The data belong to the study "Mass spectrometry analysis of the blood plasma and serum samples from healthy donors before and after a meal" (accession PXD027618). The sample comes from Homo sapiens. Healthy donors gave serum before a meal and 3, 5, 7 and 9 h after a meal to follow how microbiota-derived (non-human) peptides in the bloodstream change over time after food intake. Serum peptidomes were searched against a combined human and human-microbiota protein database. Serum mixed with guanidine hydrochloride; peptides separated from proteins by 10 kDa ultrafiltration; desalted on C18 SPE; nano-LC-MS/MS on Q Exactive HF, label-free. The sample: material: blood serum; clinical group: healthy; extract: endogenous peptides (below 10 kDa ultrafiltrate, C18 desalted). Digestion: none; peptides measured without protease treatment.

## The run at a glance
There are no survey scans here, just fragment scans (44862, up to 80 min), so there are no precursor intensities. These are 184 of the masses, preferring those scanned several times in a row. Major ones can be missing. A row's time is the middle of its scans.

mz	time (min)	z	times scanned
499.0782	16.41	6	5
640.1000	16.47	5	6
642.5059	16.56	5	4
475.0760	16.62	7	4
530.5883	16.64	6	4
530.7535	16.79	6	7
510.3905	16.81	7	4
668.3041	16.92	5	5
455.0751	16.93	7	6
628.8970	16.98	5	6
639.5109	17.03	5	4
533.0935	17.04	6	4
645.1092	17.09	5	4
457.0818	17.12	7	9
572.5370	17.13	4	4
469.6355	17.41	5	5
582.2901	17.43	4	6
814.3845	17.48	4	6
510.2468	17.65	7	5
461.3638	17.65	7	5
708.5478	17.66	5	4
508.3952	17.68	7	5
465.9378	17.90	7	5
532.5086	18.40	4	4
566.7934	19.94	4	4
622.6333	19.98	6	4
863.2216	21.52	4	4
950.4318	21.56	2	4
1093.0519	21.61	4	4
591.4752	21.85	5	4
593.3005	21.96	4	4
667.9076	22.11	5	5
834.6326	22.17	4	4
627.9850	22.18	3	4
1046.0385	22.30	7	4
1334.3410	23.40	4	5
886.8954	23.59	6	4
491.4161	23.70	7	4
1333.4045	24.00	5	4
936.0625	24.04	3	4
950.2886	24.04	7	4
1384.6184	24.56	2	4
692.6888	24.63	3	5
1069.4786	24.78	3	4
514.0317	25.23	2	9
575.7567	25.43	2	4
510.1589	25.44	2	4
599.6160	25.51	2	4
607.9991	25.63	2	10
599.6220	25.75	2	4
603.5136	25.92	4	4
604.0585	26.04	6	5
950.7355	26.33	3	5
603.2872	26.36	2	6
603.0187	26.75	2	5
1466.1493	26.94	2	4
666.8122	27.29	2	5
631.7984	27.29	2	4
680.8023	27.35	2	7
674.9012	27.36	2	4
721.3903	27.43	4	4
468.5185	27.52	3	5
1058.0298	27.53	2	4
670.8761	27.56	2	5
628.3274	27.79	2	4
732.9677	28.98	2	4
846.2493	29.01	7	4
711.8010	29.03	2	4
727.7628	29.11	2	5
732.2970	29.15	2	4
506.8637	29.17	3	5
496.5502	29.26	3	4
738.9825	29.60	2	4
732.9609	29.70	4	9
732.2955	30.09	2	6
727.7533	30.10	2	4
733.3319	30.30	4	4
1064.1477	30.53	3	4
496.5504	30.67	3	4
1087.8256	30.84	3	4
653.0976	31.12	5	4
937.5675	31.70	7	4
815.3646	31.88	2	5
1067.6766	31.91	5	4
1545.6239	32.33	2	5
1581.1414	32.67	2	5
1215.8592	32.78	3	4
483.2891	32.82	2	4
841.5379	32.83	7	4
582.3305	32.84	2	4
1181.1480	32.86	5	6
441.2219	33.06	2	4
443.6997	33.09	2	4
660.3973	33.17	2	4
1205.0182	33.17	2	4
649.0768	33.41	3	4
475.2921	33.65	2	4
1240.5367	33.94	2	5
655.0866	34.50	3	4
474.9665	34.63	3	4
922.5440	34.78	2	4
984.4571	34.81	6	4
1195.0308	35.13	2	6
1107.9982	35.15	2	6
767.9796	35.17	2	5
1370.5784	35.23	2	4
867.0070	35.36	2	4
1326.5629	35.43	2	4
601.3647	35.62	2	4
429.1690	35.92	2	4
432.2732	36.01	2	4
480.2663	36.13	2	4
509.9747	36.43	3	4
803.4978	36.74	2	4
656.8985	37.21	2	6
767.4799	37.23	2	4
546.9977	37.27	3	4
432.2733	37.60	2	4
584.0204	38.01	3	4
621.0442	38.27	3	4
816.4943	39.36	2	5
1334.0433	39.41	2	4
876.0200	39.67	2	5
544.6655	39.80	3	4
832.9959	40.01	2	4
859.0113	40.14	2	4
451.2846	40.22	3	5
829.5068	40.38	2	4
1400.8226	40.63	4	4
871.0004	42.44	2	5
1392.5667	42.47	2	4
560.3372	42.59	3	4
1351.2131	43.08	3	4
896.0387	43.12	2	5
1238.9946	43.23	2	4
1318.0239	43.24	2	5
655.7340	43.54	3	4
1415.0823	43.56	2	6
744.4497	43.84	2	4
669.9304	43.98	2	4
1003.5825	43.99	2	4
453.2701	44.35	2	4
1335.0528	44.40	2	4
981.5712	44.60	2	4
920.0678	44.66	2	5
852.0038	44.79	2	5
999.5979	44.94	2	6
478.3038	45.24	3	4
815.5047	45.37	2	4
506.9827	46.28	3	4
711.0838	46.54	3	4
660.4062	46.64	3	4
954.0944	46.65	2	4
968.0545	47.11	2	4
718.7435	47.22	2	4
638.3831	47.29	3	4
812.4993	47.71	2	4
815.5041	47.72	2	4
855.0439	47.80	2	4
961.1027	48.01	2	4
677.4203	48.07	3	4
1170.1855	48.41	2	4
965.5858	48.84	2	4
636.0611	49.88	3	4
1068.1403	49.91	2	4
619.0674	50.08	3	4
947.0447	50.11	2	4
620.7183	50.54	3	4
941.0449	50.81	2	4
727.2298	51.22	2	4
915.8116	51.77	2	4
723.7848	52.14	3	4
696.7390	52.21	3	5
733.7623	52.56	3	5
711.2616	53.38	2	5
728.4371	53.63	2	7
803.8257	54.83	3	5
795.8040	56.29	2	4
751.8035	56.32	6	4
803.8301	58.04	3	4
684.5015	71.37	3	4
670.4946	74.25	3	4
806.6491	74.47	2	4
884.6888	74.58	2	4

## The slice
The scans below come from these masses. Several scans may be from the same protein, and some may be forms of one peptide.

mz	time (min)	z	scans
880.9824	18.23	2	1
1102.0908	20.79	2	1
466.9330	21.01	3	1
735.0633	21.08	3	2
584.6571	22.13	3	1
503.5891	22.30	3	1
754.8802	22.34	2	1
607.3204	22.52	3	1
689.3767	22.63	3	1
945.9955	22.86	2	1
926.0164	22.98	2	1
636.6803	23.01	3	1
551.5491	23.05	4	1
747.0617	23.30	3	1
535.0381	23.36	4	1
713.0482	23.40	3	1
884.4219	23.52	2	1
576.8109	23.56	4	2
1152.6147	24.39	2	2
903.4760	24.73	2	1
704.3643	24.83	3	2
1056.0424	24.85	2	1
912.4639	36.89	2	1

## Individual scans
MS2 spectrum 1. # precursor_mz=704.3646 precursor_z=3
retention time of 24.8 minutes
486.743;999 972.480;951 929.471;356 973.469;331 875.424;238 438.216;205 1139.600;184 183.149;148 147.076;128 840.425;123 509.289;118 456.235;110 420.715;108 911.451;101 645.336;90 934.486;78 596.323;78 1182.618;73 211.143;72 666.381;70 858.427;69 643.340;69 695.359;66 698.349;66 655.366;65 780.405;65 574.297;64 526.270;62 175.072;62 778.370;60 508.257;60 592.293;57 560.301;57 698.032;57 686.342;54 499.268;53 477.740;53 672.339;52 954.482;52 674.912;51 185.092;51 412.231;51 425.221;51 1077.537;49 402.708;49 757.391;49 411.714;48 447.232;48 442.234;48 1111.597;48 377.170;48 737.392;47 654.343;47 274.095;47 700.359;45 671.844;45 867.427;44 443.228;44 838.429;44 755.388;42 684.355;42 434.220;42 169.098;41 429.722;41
What each peak is: 147.076 is a_2, 169.098 is int. PA, 175.072 is b_2, 183.149 is int. PL-CO, 185.092 is int. SP, 211.143 is int. PL, 377.170 is y_4, 420.715 is b_10-H2O^2, 429.722 is b_10^2, 438.216 is y_8^2, 456.235 is b_11-H2O^2, 477.740 is y_9-H2O^2, 486.743 is y_9^2, 499.268 is int. PWKS, 509.289 is int. PPWK, 592.293 is y_6, 596.323 is int. PPWKS, 643.340 is b_7, 698.349 is p-H2O^3, 700.359 is b_8, 757.391 is b_9, 778.370 is y_7, 840.425 is b_10-H2O, 858.427 is b_10, 875.424 is y_8, 911.451 is b_11-H2O, 929.471 is b_11, 954.482 is y_9-H2O, 972.480 is y_9, 1139.600 is b_13, 1182.618 is y_11
Sequence: SSTKPAAGGTAPLPPWKSPSSS (near certain)

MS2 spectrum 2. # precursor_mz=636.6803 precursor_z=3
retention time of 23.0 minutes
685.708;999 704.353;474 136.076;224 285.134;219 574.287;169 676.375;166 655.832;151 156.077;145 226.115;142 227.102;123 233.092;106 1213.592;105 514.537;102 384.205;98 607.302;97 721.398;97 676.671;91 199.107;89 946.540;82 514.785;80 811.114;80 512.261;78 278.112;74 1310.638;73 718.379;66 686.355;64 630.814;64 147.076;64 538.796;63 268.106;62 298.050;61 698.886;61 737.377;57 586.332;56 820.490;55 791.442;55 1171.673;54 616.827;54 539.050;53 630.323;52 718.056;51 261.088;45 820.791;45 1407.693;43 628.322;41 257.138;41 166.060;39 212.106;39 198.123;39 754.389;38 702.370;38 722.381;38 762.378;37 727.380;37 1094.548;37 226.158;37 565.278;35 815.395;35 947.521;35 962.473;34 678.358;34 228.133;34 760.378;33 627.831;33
What each peak is: 156.077 is y_1, 257.138 is a_2, 285.134 is b_2, 384.205 is b_3, 512.261 is b_4, 586.332 is y_10^2, 698.886 is y_12^2, 721.398 is y_6, 737.377 is b_6, 946.540 is y_8, 962.473 is b_8, 1171.673 is y_10
Sequence: FHVQPQPQPKPQVQLH (very likely)

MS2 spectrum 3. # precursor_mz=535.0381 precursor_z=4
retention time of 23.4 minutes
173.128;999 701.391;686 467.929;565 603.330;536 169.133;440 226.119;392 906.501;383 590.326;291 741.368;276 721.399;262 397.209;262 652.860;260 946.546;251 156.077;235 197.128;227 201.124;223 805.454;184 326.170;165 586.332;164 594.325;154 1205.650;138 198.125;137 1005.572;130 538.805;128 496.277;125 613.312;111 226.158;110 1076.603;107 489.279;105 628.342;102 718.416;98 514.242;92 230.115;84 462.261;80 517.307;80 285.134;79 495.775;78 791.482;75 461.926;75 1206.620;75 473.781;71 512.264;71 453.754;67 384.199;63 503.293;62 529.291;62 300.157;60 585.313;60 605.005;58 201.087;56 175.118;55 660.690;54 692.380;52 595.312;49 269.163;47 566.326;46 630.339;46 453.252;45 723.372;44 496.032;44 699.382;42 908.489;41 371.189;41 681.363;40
Compared with scan 2, the neutral mass is about 229.10 Da heavier. Shared peaks include that scan's y_1, y_6, y_8 and y_10^2. Moved by the same mass: scan 2's b_2 to 514.242 (b_4 here), b_3 to 613.312 (b_5 here), b_4 to 741.368 (b_6 here).
What each peak is: 156.077 is y_1, 230.115 is b_2, 269.163 is y_2, 371.189 is b_6^2, 473.781 is y_8^2, 514.242 is b_4, 529.291 is y_9-NH3^2, 585.313 is a_5, 586.332 is y_10^2, 613.312 is b_5, 721.399 is y_6, 741.368 is b_6, 946.546 is y_8
Sequence: TQFHVQPQPQPKPQVQLH (near certain)
Another precursor seems to contribute: TVPVEAVTSKTSNIR (3+), giving 175.118 is y_1, 201.124 is b_2, 489.279 is y_4, 590.326 is y_5, 805.454 is y_7, 906.501 is y_8, 1005.572 is y_9, 1076.603 is y_10, 1205.650 is y_11

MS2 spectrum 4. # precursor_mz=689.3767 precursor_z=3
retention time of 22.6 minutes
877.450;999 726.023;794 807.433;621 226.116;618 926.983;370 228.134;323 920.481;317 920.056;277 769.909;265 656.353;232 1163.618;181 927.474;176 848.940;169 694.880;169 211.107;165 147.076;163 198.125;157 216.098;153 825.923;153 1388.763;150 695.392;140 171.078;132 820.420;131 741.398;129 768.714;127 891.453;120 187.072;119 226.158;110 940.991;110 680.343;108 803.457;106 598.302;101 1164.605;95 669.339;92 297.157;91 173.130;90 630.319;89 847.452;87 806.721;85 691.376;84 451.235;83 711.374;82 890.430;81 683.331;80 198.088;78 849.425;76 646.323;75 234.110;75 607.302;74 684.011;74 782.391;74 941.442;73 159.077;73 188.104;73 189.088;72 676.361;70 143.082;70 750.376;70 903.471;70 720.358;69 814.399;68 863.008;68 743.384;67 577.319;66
What each peak is: 147.076 is y_1, 211.107 is b_2-NH3, 216.098 is y_2-H2O, 228.134 is b_2, 234.110 is y_2, 598.302 is y_5, 656.353 is y_17^3, 694.880 is y_12^2, 711.374 is y_6, 803.457 is b_14^2, 807.433 is y_14^2, 920.481 is y_8-H2O, 1163.618 is y_10, 1388.763 is y_12
Sequence: VQPQPQPKPQVQLHVQSQ (near certain)

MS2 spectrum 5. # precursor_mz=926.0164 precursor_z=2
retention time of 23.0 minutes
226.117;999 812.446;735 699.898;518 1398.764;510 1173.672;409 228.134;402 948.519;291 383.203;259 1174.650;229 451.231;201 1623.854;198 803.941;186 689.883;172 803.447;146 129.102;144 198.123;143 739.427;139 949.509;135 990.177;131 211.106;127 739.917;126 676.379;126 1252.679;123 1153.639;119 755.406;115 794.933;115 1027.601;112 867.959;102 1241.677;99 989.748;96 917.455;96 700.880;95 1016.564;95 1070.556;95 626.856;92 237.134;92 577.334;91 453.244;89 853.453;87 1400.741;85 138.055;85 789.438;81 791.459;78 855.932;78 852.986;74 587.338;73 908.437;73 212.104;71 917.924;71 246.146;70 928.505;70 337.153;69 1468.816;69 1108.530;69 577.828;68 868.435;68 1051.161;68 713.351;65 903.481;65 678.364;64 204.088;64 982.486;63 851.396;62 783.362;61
Against scan 4, the neutral mass is about 215.09 Da lighter. Recurring here: scan 4's b_2 and b_14^2. Moved by the same mass, divided by the ion's charge: that scan's y_5 to 383.203 (y_3 here), y_10 to 948.519 (y_8 here), y_12 to 1173.672 (y_10 here), y_12^2 to 587.338 (y_10^2 here), y_14^2 to 699.898 (y_12^2 here).
What each peak is: 198.123 is int. QP-CO, 211.106 is b_2-NH3, 226.117 is int. QP, 228.134 is b_2, 237.134 is int. HV, 246.146 is y_2, 383.203 is y_3, 451.231 is int. QPQP, 453.244 is b_4, 587.338 is y_10^2, 676.379 is int. PQPQPK, 678.364 is b_6, 699.898 is y_12^2, 755.406 is y_13-NH3^2, 794.933 is b_14-NH3^2, 803.447 is b_14^2, 803.941 is y_14-NH3^2, 812.446 is y_14^2, 852.986 is b_15^2, 867.959 is y_15-NH3^2, 948.519 is y_8, 1173.672 is y_10, 1398.764 is y_12, 1468.816 is b_13
Sequence: VQPQPQPKPQVQLHVQ (very likely)

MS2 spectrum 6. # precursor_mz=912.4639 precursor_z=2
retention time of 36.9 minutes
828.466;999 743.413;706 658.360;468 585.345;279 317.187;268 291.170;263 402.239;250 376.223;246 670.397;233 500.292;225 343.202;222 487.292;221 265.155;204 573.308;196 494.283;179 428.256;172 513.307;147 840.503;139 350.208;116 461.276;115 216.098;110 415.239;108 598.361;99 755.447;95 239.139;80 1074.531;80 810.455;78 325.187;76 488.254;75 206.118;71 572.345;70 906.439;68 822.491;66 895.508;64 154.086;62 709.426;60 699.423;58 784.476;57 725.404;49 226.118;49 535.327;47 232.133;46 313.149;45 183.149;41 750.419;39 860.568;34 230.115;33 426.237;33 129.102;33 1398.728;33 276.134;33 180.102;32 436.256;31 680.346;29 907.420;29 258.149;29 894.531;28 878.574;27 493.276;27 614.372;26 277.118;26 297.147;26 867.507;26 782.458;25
What each peak is: 216.098 is b_2, 276.134 is y_2-H2O, 277.118 is y_2-NH3, 313.149 is b_3, 426.237 is b_4, 750.419 is b_7, 906.439 is y_8, 1074.531 is y_10, 1398.728 is y_13
Sequence: SQPLPQVPAPAQSQTQF (very likely)

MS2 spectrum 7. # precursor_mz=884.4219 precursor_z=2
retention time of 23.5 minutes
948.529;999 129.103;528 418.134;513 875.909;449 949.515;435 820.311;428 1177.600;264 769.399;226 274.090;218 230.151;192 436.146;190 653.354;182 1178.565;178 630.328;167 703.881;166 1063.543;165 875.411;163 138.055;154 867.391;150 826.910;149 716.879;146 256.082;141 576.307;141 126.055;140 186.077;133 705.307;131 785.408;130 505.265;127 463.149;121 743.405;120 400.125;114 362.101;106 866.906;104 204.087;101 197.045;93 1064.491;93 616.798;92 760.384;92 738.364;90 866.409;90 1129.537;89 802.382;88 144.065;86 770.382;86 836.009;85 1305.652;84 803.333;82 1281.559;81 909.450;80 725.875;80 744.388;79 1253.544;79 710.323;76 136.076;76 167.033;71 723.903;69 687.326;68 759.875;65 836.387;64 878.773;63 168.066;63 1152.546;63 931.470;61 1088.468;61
What each peak is: 362.101 is b_3, 463.149 is b_4, 505.265 is y_5, 576.307 is y_6, 653.354 is y_12^2, 703.881 is y_13^2, 759.875 is b_13^2, 760.384 is y_14-H2O^2, 769.399 is y_14^2, 820.311 is b_7, 826.910 is y_15^2, 875.411 is p-H2O^2, 875.909 is p-NH3^2, 948.529 is y_9, 1063.543 is y_10, 1177.600 is y_11
Sequence: DDMTKNDPFKARVSSG (near certain)

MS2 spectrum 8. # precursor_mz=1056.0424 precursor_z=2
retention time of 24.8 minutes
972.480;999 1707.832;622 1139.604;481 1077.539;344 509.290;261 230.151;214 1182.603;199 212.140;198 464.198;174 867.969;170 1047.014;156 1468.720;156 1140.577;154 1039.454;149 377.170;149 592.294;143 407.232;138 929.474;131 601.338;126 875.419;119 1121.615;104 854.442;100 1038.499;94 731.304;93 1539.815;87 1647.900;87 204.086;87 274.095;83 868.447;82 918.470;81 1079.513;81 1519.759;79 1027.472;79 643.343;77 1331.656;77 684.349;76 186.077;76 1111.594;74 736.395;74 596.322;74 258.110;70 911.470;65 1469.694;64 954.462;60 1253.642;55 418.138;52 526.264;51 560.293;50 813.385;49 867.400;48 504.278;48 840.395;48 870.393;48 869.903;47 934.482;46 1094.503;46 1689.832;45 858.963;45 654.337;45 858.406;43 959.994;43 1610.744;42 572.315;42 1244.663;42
Same neutral mass as scan 1, at another charge and at about the same time. Shared peaks include that scan's b_7, b_11, b_13, y_4, y_6, y_8, y_9 and y_11.
What each peak is: 212.140 is int. TK-H2O, 230.151 is int. TK, 258.110 is b_3-H2O, 377.170 is y_4, 464.198 is y_5, 509.290 is int. PPWK, 572.315 is b_6, 592.294 is y_6, 596.322 is int. PPWKS, 643.343 is b_7, 854.442 is y_18^2, 858.406 is y_8-NH3, 858.963 is b_18-H2O^2, 867.969 is b_18^2, 875.419 is y_8, 911.470 is b_11-H2O, 918.470 is y_19^2, 929.474 is b_11, 954.462 is y_9-H2O, 959.994 is b_20^2, 972.480 is y_9, 1121.615 is b_13-H2O, 1139.604 is b_13, 1182.603 is y_11, 1253.642 is y_12, 1468.720 is y_15, 1647.900 is b_17, 1689.832 is y_18-H2O
Sequence: SSTKPAAGGTAPLPPWKSPSSS (near certain)

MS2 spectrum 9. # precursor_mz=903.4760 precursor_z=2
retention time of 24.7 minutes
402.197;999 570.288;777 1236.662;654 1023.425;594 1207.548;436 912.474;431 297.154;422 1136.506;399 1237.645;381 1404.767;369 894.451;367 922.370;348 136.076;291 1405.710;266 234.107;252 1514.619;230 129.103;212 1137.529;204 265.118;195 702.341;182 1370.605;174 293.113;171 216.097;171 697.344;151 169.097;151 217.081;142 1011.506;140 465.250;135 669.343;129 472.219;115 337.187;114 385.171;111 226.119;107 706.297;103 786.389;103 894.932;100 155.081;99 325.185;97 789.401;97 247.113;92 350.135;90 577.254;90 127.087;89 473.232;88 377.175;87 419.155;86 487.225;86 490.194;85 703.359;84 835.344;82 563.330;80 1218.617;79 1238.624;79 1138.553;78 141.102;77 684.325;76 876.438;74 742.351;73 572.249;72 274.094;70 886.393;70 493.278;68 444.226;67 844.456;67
What each peak is: 216.097 is y_2-H2O, 217.081 is y_2-NH3, 234.107 is y_2, 297.154 is int. PAQ, 325.185 is int. PQV, 337.187 is int. PAPA, 385.171 is y_4-NH3, 402.197 is y_4, 473.232 is y_5, 493.278 is int. PQVPA, 570.288 is y_6, 684.325 is b_7-H2O, 702.341 is b_7, 894.451 is y_9, 912.474 is b_9, 1236.662 is b_12, 1404.767 is b_14
Sequence: KSPSSSQPLPQVPAPAQS (very likely)
Another precursor seems to contribute: YEGSYALTSEEAERSD (2+), giving 293.113 is b_2, 350.135 is b_3, 377.175 is y_3, 577.254 is y_5, 706.297 is y_6, 835.344 is y_7, 922.370 is y_8, 1023.425 is y_9, 1136.506 is y_10, 1207.548 is y_11, 1370.605 is y_12

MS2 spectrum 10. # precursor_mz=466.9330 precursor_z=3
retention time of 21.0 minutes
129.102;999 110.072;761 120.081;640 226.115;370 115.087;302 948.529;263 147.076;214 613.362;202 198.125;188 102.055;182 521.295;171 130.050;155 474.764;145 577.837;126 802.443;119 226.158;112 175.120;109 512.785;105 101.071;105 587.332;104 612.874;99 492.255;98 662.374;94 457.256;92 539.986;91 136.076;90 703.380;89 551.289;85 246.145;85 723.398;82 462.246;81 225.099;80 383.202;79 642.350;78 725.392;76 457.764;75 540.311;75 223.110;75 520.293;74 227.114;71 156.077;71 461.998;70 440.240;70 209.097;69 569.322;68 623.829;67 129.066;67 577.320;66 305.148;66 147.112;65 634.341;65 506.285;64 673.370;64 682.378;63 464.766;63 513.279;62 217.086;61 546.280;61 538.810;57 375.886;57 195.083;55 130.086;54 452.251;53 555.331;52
Compared with scan 5, this peptide measures about 452.24 Da lighter. Shared peaks include scan 5's y_2, y_3, y_8 and y_10^2. Shifted by that mass, divided by the ion's charge: scan 5's b_14^2 to 577.320 (b_10^2 here).
What each peak is: 101.071 is immonium Q, 110.072 is immonium H, 129.066 is y_1-H2O, 130.050 is y_1-NH3, 147.076 is y_1, 198.125 is a_2, 226.115 is b_2, 246.145 is y_2, 383.202 is y_3, 452.251 is b_8^2, 474.764 is y_8^2, 538.810 is y_9^2, 577.320 is b_10^2, 587.332 is y_10^2, 703.380 is int. PQVQLH, 723.398 is y_6, 948.529 is y_8
Sequence: PQPKPQVQLHVQ (near certain)

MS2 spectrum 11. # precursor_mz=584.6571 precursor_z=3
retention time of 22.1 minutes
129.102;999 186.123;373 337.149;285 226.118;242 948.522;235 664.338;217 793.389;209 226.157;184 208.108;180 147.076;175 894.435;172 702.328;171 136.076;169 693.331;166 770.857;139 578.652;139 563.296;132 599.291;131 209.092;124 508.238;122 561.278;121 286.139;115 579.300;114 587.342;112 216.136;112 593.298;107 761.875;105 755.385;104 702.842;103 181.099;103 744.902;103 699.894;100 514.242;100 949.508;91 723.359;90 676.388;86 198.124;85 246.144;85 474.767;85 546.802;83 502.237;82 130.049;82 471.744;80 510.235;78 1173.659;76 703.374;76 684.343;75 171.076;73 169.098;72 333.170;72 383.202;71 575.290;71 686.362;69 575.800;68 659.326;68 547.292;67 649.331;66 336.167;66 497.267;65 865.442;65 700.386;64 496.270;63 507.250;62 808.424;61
Relative to scan 5, this peptide measures about 99.07 Da lighter. The peaks in common include that scan's y_2, y_3, y_8, y_10, y_10^2 and y_12^2.
What each peak is: 130.049 is y_1-NH3, 147.076 is y_1, 198.124 is a_2, 208.108 is b_2-H2O, 209.092 is b_2-NH3, 226.118 is b_2, 246.144 is y_2, 336.167 is b_3-H2O, 337.149 is b_3-NH3, 383.202 is y_3, 474.767 is y_8^2, 561.278 is b_5-H2O, 578.652 is p-H2O^3, 587.342 is y_10^2, 699.894 is y_12^2, 744.902 is b_13-H2O^2, 948.522 is y_8, 1173.659 is y_10
Sequence: QPQPQPKPQVQLHVQ (near certain)

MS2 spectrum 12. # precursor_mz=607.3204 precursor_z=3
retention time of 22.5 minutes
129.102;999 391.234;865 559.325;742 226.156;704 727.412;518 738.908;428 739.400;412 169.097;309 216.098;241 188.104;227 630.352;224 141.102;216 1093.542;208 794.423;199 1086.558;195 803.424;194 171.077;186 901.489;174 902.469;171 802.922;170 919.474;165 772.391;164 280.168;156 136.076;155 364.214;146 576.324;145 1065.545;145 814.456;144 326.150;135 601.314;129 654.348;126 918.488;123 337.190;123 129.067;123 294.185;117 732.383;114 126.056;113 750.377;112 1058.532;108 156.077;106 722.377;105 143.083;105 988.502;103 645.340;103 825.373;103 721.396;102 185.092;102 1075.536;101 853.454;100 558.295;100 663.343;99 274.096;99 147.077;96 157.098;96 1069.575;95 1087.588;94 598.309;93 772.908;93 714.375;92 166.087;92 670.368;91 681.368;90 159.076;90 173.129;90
What each peak is: 141.102 is int. PA-CO, 157.098 is int. SP-CO, 159.076 is int. AS, 166.087 is y_1, 169.097 is int. PA, 185.092 is int. SP, 188.104 is a_2, 216.098 is b_2, 226.156 is int. PK, 280.168 is y_5^2, 294.185 is y_2, 326.150 is b_3-H2O, 337.190 is int. PAPA, 364.214 is y_7^2, 391.234 is y_3, 559.325 is y_5, 576.324 is int. PRGPPA, 601.314 is p-H2O^3, 630.352 is y_6, 681.368 is y_14-H2O^2, 727.412 is y_7, 738.908 is y_15^2, 794.423 is y_16-NH3^2, 802.922 is y_16^2, 803.424 is y_16^2+i, 814.456 is y_8, 853.454 is y_17^2, 901.489 is y_9, 919.474 is b_9, 988.502 is b_10-H2O, 1065.545 is a_11, 1069.575 is y_11, 1075.536 is b_11-H2O, 1093.542 is b_11
Sequence: NTQPRGPPASSPAPAPKF (near certain)

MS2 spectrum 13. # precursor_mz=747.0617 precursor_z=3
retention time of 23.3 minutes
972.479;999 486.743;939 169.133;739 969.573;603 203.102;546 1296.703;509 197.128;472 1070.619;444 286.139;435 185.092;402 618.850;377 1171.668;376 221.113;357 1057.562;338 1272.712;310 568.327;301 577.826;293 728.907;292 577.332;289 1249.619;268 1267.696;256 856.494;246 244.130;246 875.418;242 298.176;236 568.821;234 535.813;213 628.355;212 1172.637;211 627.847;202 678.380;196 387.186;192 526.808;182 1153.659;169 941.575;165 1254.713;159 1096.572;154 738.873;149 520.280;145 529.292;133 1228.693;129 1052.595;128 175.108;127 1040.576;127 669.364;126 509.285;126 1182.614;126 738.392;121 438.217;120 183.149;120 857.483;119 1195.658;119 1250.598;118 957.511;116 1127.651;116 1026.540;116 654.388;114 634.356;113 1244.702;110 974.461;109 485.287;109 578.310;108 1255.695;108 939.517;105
Relative to scan 1, the neutral mass is about 128.09 Da heavier. Recurring here: that scan's y_8, y_8^2, y_9, y_9^2 and y_11. Moved by the same mass: that scan's b_11 to 1057.562 (b_12 here), b_13 to 1267.696 (b_14 here).
What each peak is: 286.139 is b_3-NH3, 387.186 is b_4-NH3, 438.217 is y_8^2, 486.743 is y_9^2, 509.285 is int. PPWK, 520.280 is b_12-H2O^2, 529.292 is b_12^2, 634.356 is b_14^2, 875.418 is y_8, 972.479 is y_9, 1057.562 is b_12, 1182.614 is y_11, 1267.696 is b_14
Sequence: KSSTKPAAGGTAPLPPWKSPSSS (toss-up)
Another precursor seems to contribute: PVTVTRTTITTTTT (2+), giving 197.128 is b_2, 221.113 is y_2, 298.176 is b_3, 654.388 is b_6, 738.392 is y_7, 856.494 is b_8, 969.573 is b_9, 1070.619 is b_10, 1171.668 is b_11, 1195.658 is y_11, 1272.712 is b_12, 1296.703 is y_12

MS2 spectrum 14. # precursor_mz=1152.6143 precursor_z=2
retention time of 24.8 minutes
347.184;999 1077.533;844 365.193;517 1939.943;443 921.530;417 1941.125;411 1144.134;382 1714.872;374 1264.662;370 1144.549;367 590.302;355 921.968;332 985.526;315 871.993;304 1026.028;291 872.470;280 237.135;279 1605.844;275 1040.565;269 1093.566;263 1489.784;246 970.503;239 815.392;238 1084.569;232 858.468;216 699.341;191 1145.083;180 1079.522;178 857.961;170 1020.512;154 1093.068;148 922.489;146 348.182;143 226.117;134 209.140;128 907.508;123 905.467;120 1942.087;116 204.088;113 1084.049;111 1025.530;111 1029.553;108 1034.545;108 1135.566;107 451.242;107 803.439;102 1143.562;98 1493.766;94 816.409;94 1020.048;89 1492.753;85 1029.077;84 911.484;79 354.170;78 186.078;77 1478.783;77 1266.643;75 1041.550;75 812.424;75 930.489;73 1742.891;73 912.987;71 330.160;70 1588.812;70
What each peak is: 209.140 is a_2, 226.117 is int. QP, 237.135 is b_2, 347.184 is b_3-H2O, 365.193 is b_3, 590.302 is b_5, 699.341 is y_6, 803.439 is b_14^2, 812.424 is y_7, 857.961 is y_15^2, 858.468 is y_15^2+i, 871.993 is b_15^2, 912.987 is b_16-NH3^2, 922.489 is y_8-H2O, 970.503 is y_17^2, 985.526 is b_17^2, 1020.048 is b_18-H2O^2, 1025.530 is y_18-H2O^2, 1026.028 is y_18-NH3^2, 1034.545 is y_18^2, 1040.565 is b_9, 1084.569 is b_19-NH3^2, 1093.068 is b_19^2, 1093.566 is b_19^2+i, 1264.662 is y_11, 1489.784 is y_13
Sequence: HVQPQPQPKPQVQLHVQSQT (near certain)

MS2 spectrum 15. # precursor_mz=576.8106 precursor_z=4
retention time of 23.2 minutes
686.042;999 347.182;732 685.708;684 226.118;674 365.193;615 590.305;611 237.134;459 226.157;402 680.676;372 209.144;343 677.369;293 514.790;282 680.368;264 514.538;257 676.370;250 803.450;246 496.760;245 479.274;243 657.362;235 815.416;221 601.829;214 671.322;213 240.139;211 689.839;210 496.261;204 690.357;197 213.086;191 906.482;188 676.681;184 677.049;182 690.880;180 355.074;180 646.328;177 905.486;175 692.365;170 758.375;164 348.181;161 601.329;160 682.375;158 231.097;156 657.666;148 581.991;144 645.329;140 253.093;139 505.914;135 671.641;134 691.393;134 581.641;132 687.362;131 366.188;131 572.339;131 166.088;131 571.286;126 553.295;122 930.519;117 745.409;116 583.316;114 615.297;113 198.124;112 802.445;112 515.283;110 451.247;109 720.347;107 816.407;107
Same neutral mass as scan 14, at another charge, but 2 min earlier. Recurring here: scan 14's b_2, b_3, b_5 and b_14^2.
What each peak is: 231.097 is y_2-NH3, 237.134 is b_2, 347.182 is b_3-H2O, 365.193 is b_3, 590.305 is b_5, 657.362 is b_17^3, 687.362 is b_6, 745.409 is y_13^2, 803.450 is b_14^2, 815.416 is b_7
Sequence: HVQPQPQPKPQVQLHVQSQT (very likely)

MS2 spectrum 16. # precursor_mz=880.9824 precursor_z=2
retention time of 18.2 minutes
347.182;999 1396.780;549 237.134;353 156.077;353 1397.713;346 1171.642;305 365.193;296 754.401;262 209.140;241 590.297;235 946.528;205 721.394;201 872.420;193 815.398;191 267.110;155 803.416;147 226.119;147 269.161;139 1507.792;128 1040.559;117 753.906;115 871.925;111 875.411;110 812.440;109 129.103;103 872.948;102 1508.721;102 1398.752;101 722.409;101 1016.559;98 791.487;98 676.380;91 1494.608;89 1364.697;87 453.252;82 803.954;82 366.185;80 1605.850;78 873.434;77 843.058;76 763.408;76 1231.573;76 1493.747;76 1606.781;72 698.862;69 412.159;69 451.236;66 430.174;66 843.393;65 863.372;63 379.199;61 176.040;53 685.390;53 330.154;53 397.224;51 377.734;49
Relative to scan 2, the neutral mass is about 147.07 Da lighter. Recurring here: that scan's y_1 and y_6. Moved by the same mass: that scan's b_3 to 237.134 (b_2 here), b_4 to 365.193 (b_3 here), b_6 to 590.297 (b_5 here).
What each peak is: 156.077 is y_1, 209.140 is a_2, 226.119 is int. QP, 237.134 is b_2, 269.161 is y_2, 347.182 is b_3-H2O, 365.193 is b_3, 397.224 is y_3, 590.297 is b_5, 676.380 is int. PQPQPK, 721.394 is y_6, 754.401 is y_13-NH3^2, 803.954 is y_14-NH3^2, 812.440 is y_14^2, 1040.559 is b_9, 1171.642 is y_10, 1396.780 is y_12, 1507.792 is y_13-NH3
Sequence: HVQPQPQPKPQVQLH (near certain)

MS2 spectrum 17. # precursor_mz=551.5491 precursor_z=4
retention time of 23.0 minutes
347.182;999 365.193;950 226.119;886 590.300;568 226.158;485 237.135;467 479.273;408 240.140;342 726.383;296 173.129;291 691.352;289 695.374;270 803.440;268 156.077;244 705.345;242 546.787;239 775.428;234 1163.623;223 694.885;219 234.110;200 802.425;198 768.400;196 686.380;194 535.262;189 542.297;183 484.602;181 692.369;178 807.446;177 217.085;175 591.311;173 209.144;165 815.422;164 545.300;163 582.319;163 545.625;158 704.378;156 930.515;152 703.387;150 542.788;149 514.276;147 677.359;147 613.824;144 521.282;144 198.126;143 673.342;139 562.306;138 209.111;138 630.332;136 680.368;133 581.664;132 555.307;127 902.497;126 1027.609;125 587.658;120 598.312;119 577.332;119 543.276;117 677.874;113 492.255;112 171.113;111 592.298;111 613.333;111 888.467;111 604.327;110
Compared with scan 15, this peptide measures about 101.05 Da lighter. Recurring here: that scan's b_2, b_3, b_5, b_7 and b_14^2. Shifted by that mass, divided by the ion's charge: that scan's y_13^2 to 694.885 (y_12^2 here).
What each peak is: 209.144 is a_2, 217.085 is y_2-NH3, 234.110 is y_2, 237.135 is b_2, 347.182 is b_3-H2O, 365.193 is b_3, 581.664 is b_15^3, 582.319 is y_10^2, 590.300 is b_5, 686.380 is b_18^3, 694.885 is y_12^2, 703.387 is int. PQVQLH, 803.440 is b_14^2, 807.446 is y_14^2, 815.422 is b_7, 1163.623 is y_10
Sequence: HVQPQPQPKPQVQLHVQSQ (near certain)

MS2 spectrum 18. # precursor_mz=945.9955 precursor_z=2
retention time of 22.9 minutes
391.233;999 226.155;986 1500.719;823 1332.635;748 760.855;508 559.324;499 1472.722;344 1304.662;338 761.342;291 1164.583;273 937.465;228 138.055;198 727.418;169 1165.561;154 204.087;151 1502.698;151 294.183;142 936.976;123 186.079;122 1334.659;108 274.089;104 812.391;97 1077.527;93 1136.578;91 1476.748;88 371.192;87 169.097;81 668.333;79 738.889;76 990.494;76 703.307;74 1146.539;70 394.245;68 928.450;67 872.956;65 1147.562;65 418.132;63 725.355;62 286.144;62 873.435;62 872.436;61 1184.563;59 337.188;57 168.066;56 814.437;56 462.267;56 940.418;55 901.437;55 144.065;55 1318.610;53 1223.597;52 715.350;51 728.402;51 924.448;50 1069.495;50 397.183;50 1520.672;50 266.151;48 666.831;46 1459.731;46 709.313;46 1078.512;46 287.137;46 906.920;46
Against scan 12, this peptide measures about 71.04 Da heavier. The peaks in common include that scan's y_2, y_3, y_5, y_7 and y_8. Moved by the same mass: that scan's b_2 to 287.137 (b_3 here), b_9 to 990.494 (b_10 here), b_11 to 1164.583 (b_12 here).
What each peak is: 287.137 is b_3, 294.183 is y_2, 391.233 is y_3, 394.245 is int. PAPK, 397.183 is b_4-H2O, 462.267 is y_4, 559.324 is y_5, 666.831 is b_14^2, 668.333 is b_6, 715.350 is b_15^2, 725.355 is b_7, 727.418 is y_7, 738.889 is y_15^2, 814.437 is y_8, 936.976 is p-H2O^2, 937.465 is p-NH3^2, 990.494 is b_10, 1077.527 is b_11, 1136.578 is a_12, 1146.539 is b_12-H2O, 1147.562 is b_12-NH3, 1164.583 is b_12, 1304.662 is a_14, 1332.635 is b_14, 1459.731 is y_15-NH3, 1500.719 is b_16
Sequence: ANTQPRGPPASSPAPAPKF (near certain)

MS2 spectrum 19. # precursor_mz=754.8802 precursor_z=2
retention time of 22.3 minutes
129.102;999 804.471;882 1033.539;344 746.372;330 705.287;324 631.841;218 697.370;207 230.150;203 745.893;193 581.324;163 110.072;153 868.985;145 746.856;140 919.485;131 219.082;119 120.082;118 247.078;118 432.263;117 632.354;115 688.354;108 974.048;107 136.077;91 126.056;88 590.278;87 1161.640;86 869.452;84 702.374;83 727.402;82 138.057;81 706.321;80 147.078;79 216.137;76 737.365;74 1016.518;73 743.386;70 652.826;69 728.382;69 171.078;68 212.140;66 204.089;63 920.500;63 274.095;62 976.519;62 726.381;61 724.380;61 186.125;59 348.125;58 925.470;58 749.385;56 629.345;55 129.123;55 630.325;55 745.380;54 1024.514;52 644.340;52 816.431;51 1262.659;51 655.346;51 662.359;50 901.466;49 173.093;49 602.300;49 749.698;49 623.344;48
What each peak is: 120.082 is immonium F, 212.140 is int. TK-H2O, 219.082 is a_2, 230.150 is int. TK, 247.078 is b_2, 348.125 is b_3, 432.263 is y_4, 581.324 is y_10^2, 623.344 is y_11-NH3^2, 631.841 is y_11^2, 652.826 is b_11^2, 688.354 is y_12-H2O^2, 697.370 is y_12^2, 705.287 is b_6, 746.372 is p-NH3^2, 804.471 is y_7, 919.485 is y_8, 1016.518 is y_9-NH3, 1033.539 is y_9, 1161.640 is y_10
Sequence: DMTKNDPFKARVS (near certain)

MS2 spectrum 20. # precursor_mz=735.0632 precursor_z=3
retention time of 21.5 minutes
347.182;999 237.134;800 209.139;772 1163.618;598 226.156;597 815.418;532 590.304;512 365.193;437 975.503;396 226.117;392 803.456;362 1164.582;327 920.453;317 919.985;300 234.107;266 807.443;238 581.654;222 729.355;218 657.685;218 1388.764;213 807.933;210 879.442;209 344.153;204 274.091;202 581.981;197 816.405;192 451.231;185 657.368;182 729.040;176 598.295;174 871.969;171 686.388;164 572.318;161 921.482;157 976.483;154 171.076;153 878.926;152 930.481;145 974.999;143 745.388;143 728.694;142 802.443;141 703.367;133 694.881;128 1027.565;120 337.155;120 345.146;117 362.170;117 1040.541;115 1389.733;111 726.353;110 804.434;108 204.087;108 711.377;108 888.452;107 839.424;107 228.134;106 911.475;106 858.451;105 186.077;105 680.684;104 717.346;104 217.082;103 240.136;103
The same neutral mass as scan 17, in a different charge state, but 2 min earlier. Shared peaks include that scan's b_3, b_5, b_7, b_14^2, y_2, y_10, y_12^2 and y_14^2.
What each peak is: 209.139 is a_2, 217.082 is y_2-NH3, 226.117 is int. QP, 226.156 is int. PK, 228.134 is int. VQ, 234.107 is y_2, 237.134 is b_2, 344.153 is y_3-H2O, 345.146 is y_3-NH3, 347.182 is b_3-H2O, 362.170 is y_3, 365.193 is b_3, 451.231 is int. QPQP, 590.304 is b_5, 598.295 is y_5, 694.881 is y_12^2, 711.377 is y_6, 803.456 is b_14^2, 807.443 is y_14^2, 815.418 is b_7, 839.424 is y_7, 871.969 is b_15^2, 911.475 is y_16-NH3^2, 919.985 is y_16^2, 921.482 is y_8-NH3, 975.503 is y_17-NH3^2, 1163.618 is y_10, 1388.764 is y_12
Sequence: HVQPQPQPKPQVQLHVQSQ (near certain)

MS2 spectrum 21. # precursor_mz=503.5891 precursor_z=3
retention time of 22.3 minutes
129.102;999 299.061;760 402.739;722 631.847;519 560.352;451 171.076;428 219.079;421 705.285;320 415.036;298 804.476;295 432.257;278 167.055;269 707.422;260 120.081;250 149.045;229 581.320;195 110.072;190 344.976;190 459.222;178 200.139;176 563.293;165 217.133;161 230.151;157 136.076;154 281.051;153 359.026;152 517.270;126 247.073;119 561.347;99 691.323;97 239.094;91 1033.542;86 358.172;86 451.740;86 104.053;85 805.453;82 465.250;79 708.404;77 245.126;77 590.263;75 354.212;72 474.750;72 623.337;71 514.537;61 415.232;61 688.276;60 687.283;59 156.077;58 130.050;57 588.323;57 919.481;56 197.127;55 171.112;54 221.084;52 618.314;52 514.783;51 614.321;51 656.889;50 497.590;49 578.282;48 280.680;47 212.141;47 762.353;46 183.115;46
Same neutral mass as scan 19, in a different charge state and at about the same time. Shared peaks include that scan's b_2, b_6, y_4, y_7, y_9, y_10^2 and y_11^2.
What each peak is: 104.053 is immonium M, 120.081 is immonium F, 200.139 is int. KA, 212.141 is int. TK-H2O, 219.079 is a_2, 230.151 is int. TK, 247.073 is b_2, 280.680 is y_5^2, 354.212 is y_6^2, 358.172 is int. KND, 402.739 is y_7^2, 415.232 is y_4-NH3, 432.257 is y_4, 451.740 is y_8-NH3^2, 459.222 is int. TKND, 465.250 is y_12^3, 497.590 is p-H2O^3, 517.270 is y_9^2, 560.352 is y_5, 581.320 is y_10^2, 590.263 is b_5, 623.337 is y_11-NH3^2, 631.847 is y_11^2, 687.283 is b_6-H2O, 705.285 is b_6, 707.422 is y_6, 804.476 is y_7, 1033.542 is y_9
Sequence: DMTKNDPFKARVS (near certain)

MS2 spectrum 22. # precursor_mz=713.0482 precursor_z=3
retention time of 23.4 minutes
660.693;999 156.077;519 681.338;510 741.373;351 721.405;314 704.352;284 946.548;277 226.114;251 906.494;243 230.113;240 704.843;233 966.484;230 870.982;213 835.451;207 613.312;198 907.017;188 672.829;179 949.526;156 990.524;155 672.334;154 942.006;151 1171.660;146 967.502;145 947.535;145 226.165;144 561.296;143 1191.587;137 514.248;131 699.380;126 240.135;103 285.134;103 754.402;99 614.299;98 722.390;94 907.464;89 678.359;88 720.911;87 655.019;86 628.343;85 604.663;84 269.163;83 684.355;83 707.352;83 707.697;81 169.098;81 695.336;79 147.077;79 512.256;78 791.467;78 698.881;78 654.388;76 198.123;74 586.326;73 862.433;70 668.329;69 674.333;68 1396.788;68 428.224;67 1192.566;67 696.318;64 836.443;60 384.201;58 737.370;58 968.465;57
The same neutral mass as scan 3, in a different charge state and at about the same time. Recurring here: scan 3's b_4, b_5, b_6, y_1, y_2, y_6, y_8 and y_10^2.
What each peak is: 156.077 is y_1, 230.113 is b_2, 240.135 is y_4-NH3^2, 269.163 is y_2, 384.201 is int. FHV, 514.248 is b_4, 586.326 is y_10^2, 613.312 is b_5, 698.881 is y_12^2, 699.380 is y_12^2+i, 721.405 is y_6, 741.373 is b_6, 754.402 is y_13-NH3^2, 862.433 is b_15-NH3^2, 946.548 is y_8, 966.484 is b_8, 1171.660 is y_10, 1191.587 is b_10, 1396.788 is y_12
Sequence: TQFHVQPQPQPKPQVQLH (near certain)

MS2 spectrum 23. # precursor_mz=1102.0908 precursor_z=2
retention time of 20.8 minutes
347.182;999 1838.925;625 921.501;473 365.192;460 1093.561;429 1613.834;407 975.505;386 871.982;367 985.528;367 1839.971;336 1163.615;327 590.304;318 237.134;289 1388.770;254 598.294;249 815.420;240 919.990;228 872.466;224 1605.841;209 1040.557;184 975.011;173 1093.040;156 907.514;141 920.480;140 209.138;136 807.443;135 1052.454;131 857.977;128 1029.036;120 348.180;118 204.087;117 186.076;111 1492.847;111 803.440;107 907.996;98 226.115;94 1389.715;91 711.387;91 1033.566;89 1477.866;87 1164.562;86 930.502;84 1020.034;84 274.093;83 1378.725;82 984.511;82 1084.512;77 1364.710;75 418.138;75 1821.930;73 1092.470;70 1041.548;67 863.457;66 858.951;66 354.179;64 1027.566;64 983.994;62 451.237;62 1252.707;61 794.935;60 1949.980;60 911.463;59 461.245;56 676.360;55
Same neutral mass as scan 17, in a different charge state, but 2 min earlier. Recurring here: that scan's b_2, b_3, b_5, b_7, b_14^2, y_10 and y_14^2.
What each peak is: 209.138 is a_2, 237.134 is b_2, 347.182 is b_3-H2O, 354.179 is int. QPQ, 365.192 is b_3, 590.304 is b_5, 598.294 is y_5, 711.387 is y_6, 794.935 is b_14-NH3^2, 803.440 is b_14^2, 807.443 is y_14^2, 815.420 is b_7, 863.457 is b_15-NH3^2, 871.982 is b_15^2, 919.990 is y_16^2, 920.480 is y_8-H2O, 921.501 is b_16^2, 975.011 is y_17-H2O^2, 975.505 is y_17-NH3^2, 985.528 is b_17^2, 1020.034 is b_18-H2O^2, 1029.036 is b_18^2, 1033.566 is y_18^2, 1040.557 is b_9, 1093.561 is p-NH3^2, 1163.615 is y_10, 1388.770 is y_12, 1821.930 is y_16-NH3, 1949.980 is y_17-NH3
Sequence: HVQPQPQPKPQVQLHVQSQ (near certain)

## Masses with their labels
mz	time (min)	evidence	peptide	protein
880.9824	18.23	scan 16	HVQPQPQPKPQVQLH	ZYX
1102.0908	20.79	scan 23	HVQPQPQPKPQVQLHVQSQ	ZYX
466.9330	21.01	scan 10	PQPKPQVQLHVQ	ZYX
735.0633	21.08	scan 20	HVQPQPQPKPQVQLHVQSQ	ZYX
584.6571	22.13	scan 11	QPQPQPKPQVQLHVQ	ZYX
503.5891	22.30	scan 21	DMTKNDPFKARVS	ZYX
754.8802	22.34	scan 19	DMTKNDPFKARVS	ZYX
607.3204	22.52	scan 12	NTQPRGPPASSPAPAPKF	ZYX
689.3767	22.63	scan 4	VQPQPQPKPQVQLHVQSQ	ZYX
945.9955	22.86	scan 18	ANTQPRGPPASSPAPAPKF	ZYX
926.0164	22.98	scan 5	VQPQPQPKPQVQLHVQ	ZYX
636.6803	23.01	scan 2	FHVQPQPQPKPQVQLH	ZYX
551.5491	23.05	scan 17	HVQPQPQPKPQVQLHVQSQ	ZYX
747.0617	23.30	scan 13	KSSTKPAAGGTAPLPPWKSPSSS (uncertain)	ZYX, if the peptide is right
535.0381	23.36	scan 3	TQFHVQPQPQPKPQVQLH	ZYX
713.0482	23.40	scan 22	TQFHVQPQPQPKPQVQLH	ZYX
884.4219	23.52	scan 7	DDMTKNDPFKARVSSG	ZYX
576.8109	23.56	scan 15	HVQPQPQPKPQVQLHVQSQT	ZYX
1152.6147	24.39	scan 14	HVQPQPQPKPQVQLHVQSQT	ZYX
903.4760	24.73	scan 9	KSPSSSQPLPQVPAPAQS	ZYX
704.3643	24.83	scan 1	SSTKPAAGGTAPLPPWKSPSSS	ZYX
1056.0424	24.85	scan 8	SSTKPAAGGTAPLPPWKSPSSS	ZYX
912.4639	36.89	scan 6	SQPLPQVPAPAQSQTQF	ZYX

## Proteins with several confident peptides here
- Scans 1, 2, 3, 4, 5, 6, 7, 8, 9, 10, 11, 12, 14, 15, 16, 17, 18, 19, 20, 21, 22 and 23: 16 peptides of Zyxin (ZYX, Q15942). These scans cover residues 156-171, 185-242 and 248-266 of its 572 residues. Scan 13 may belong here too.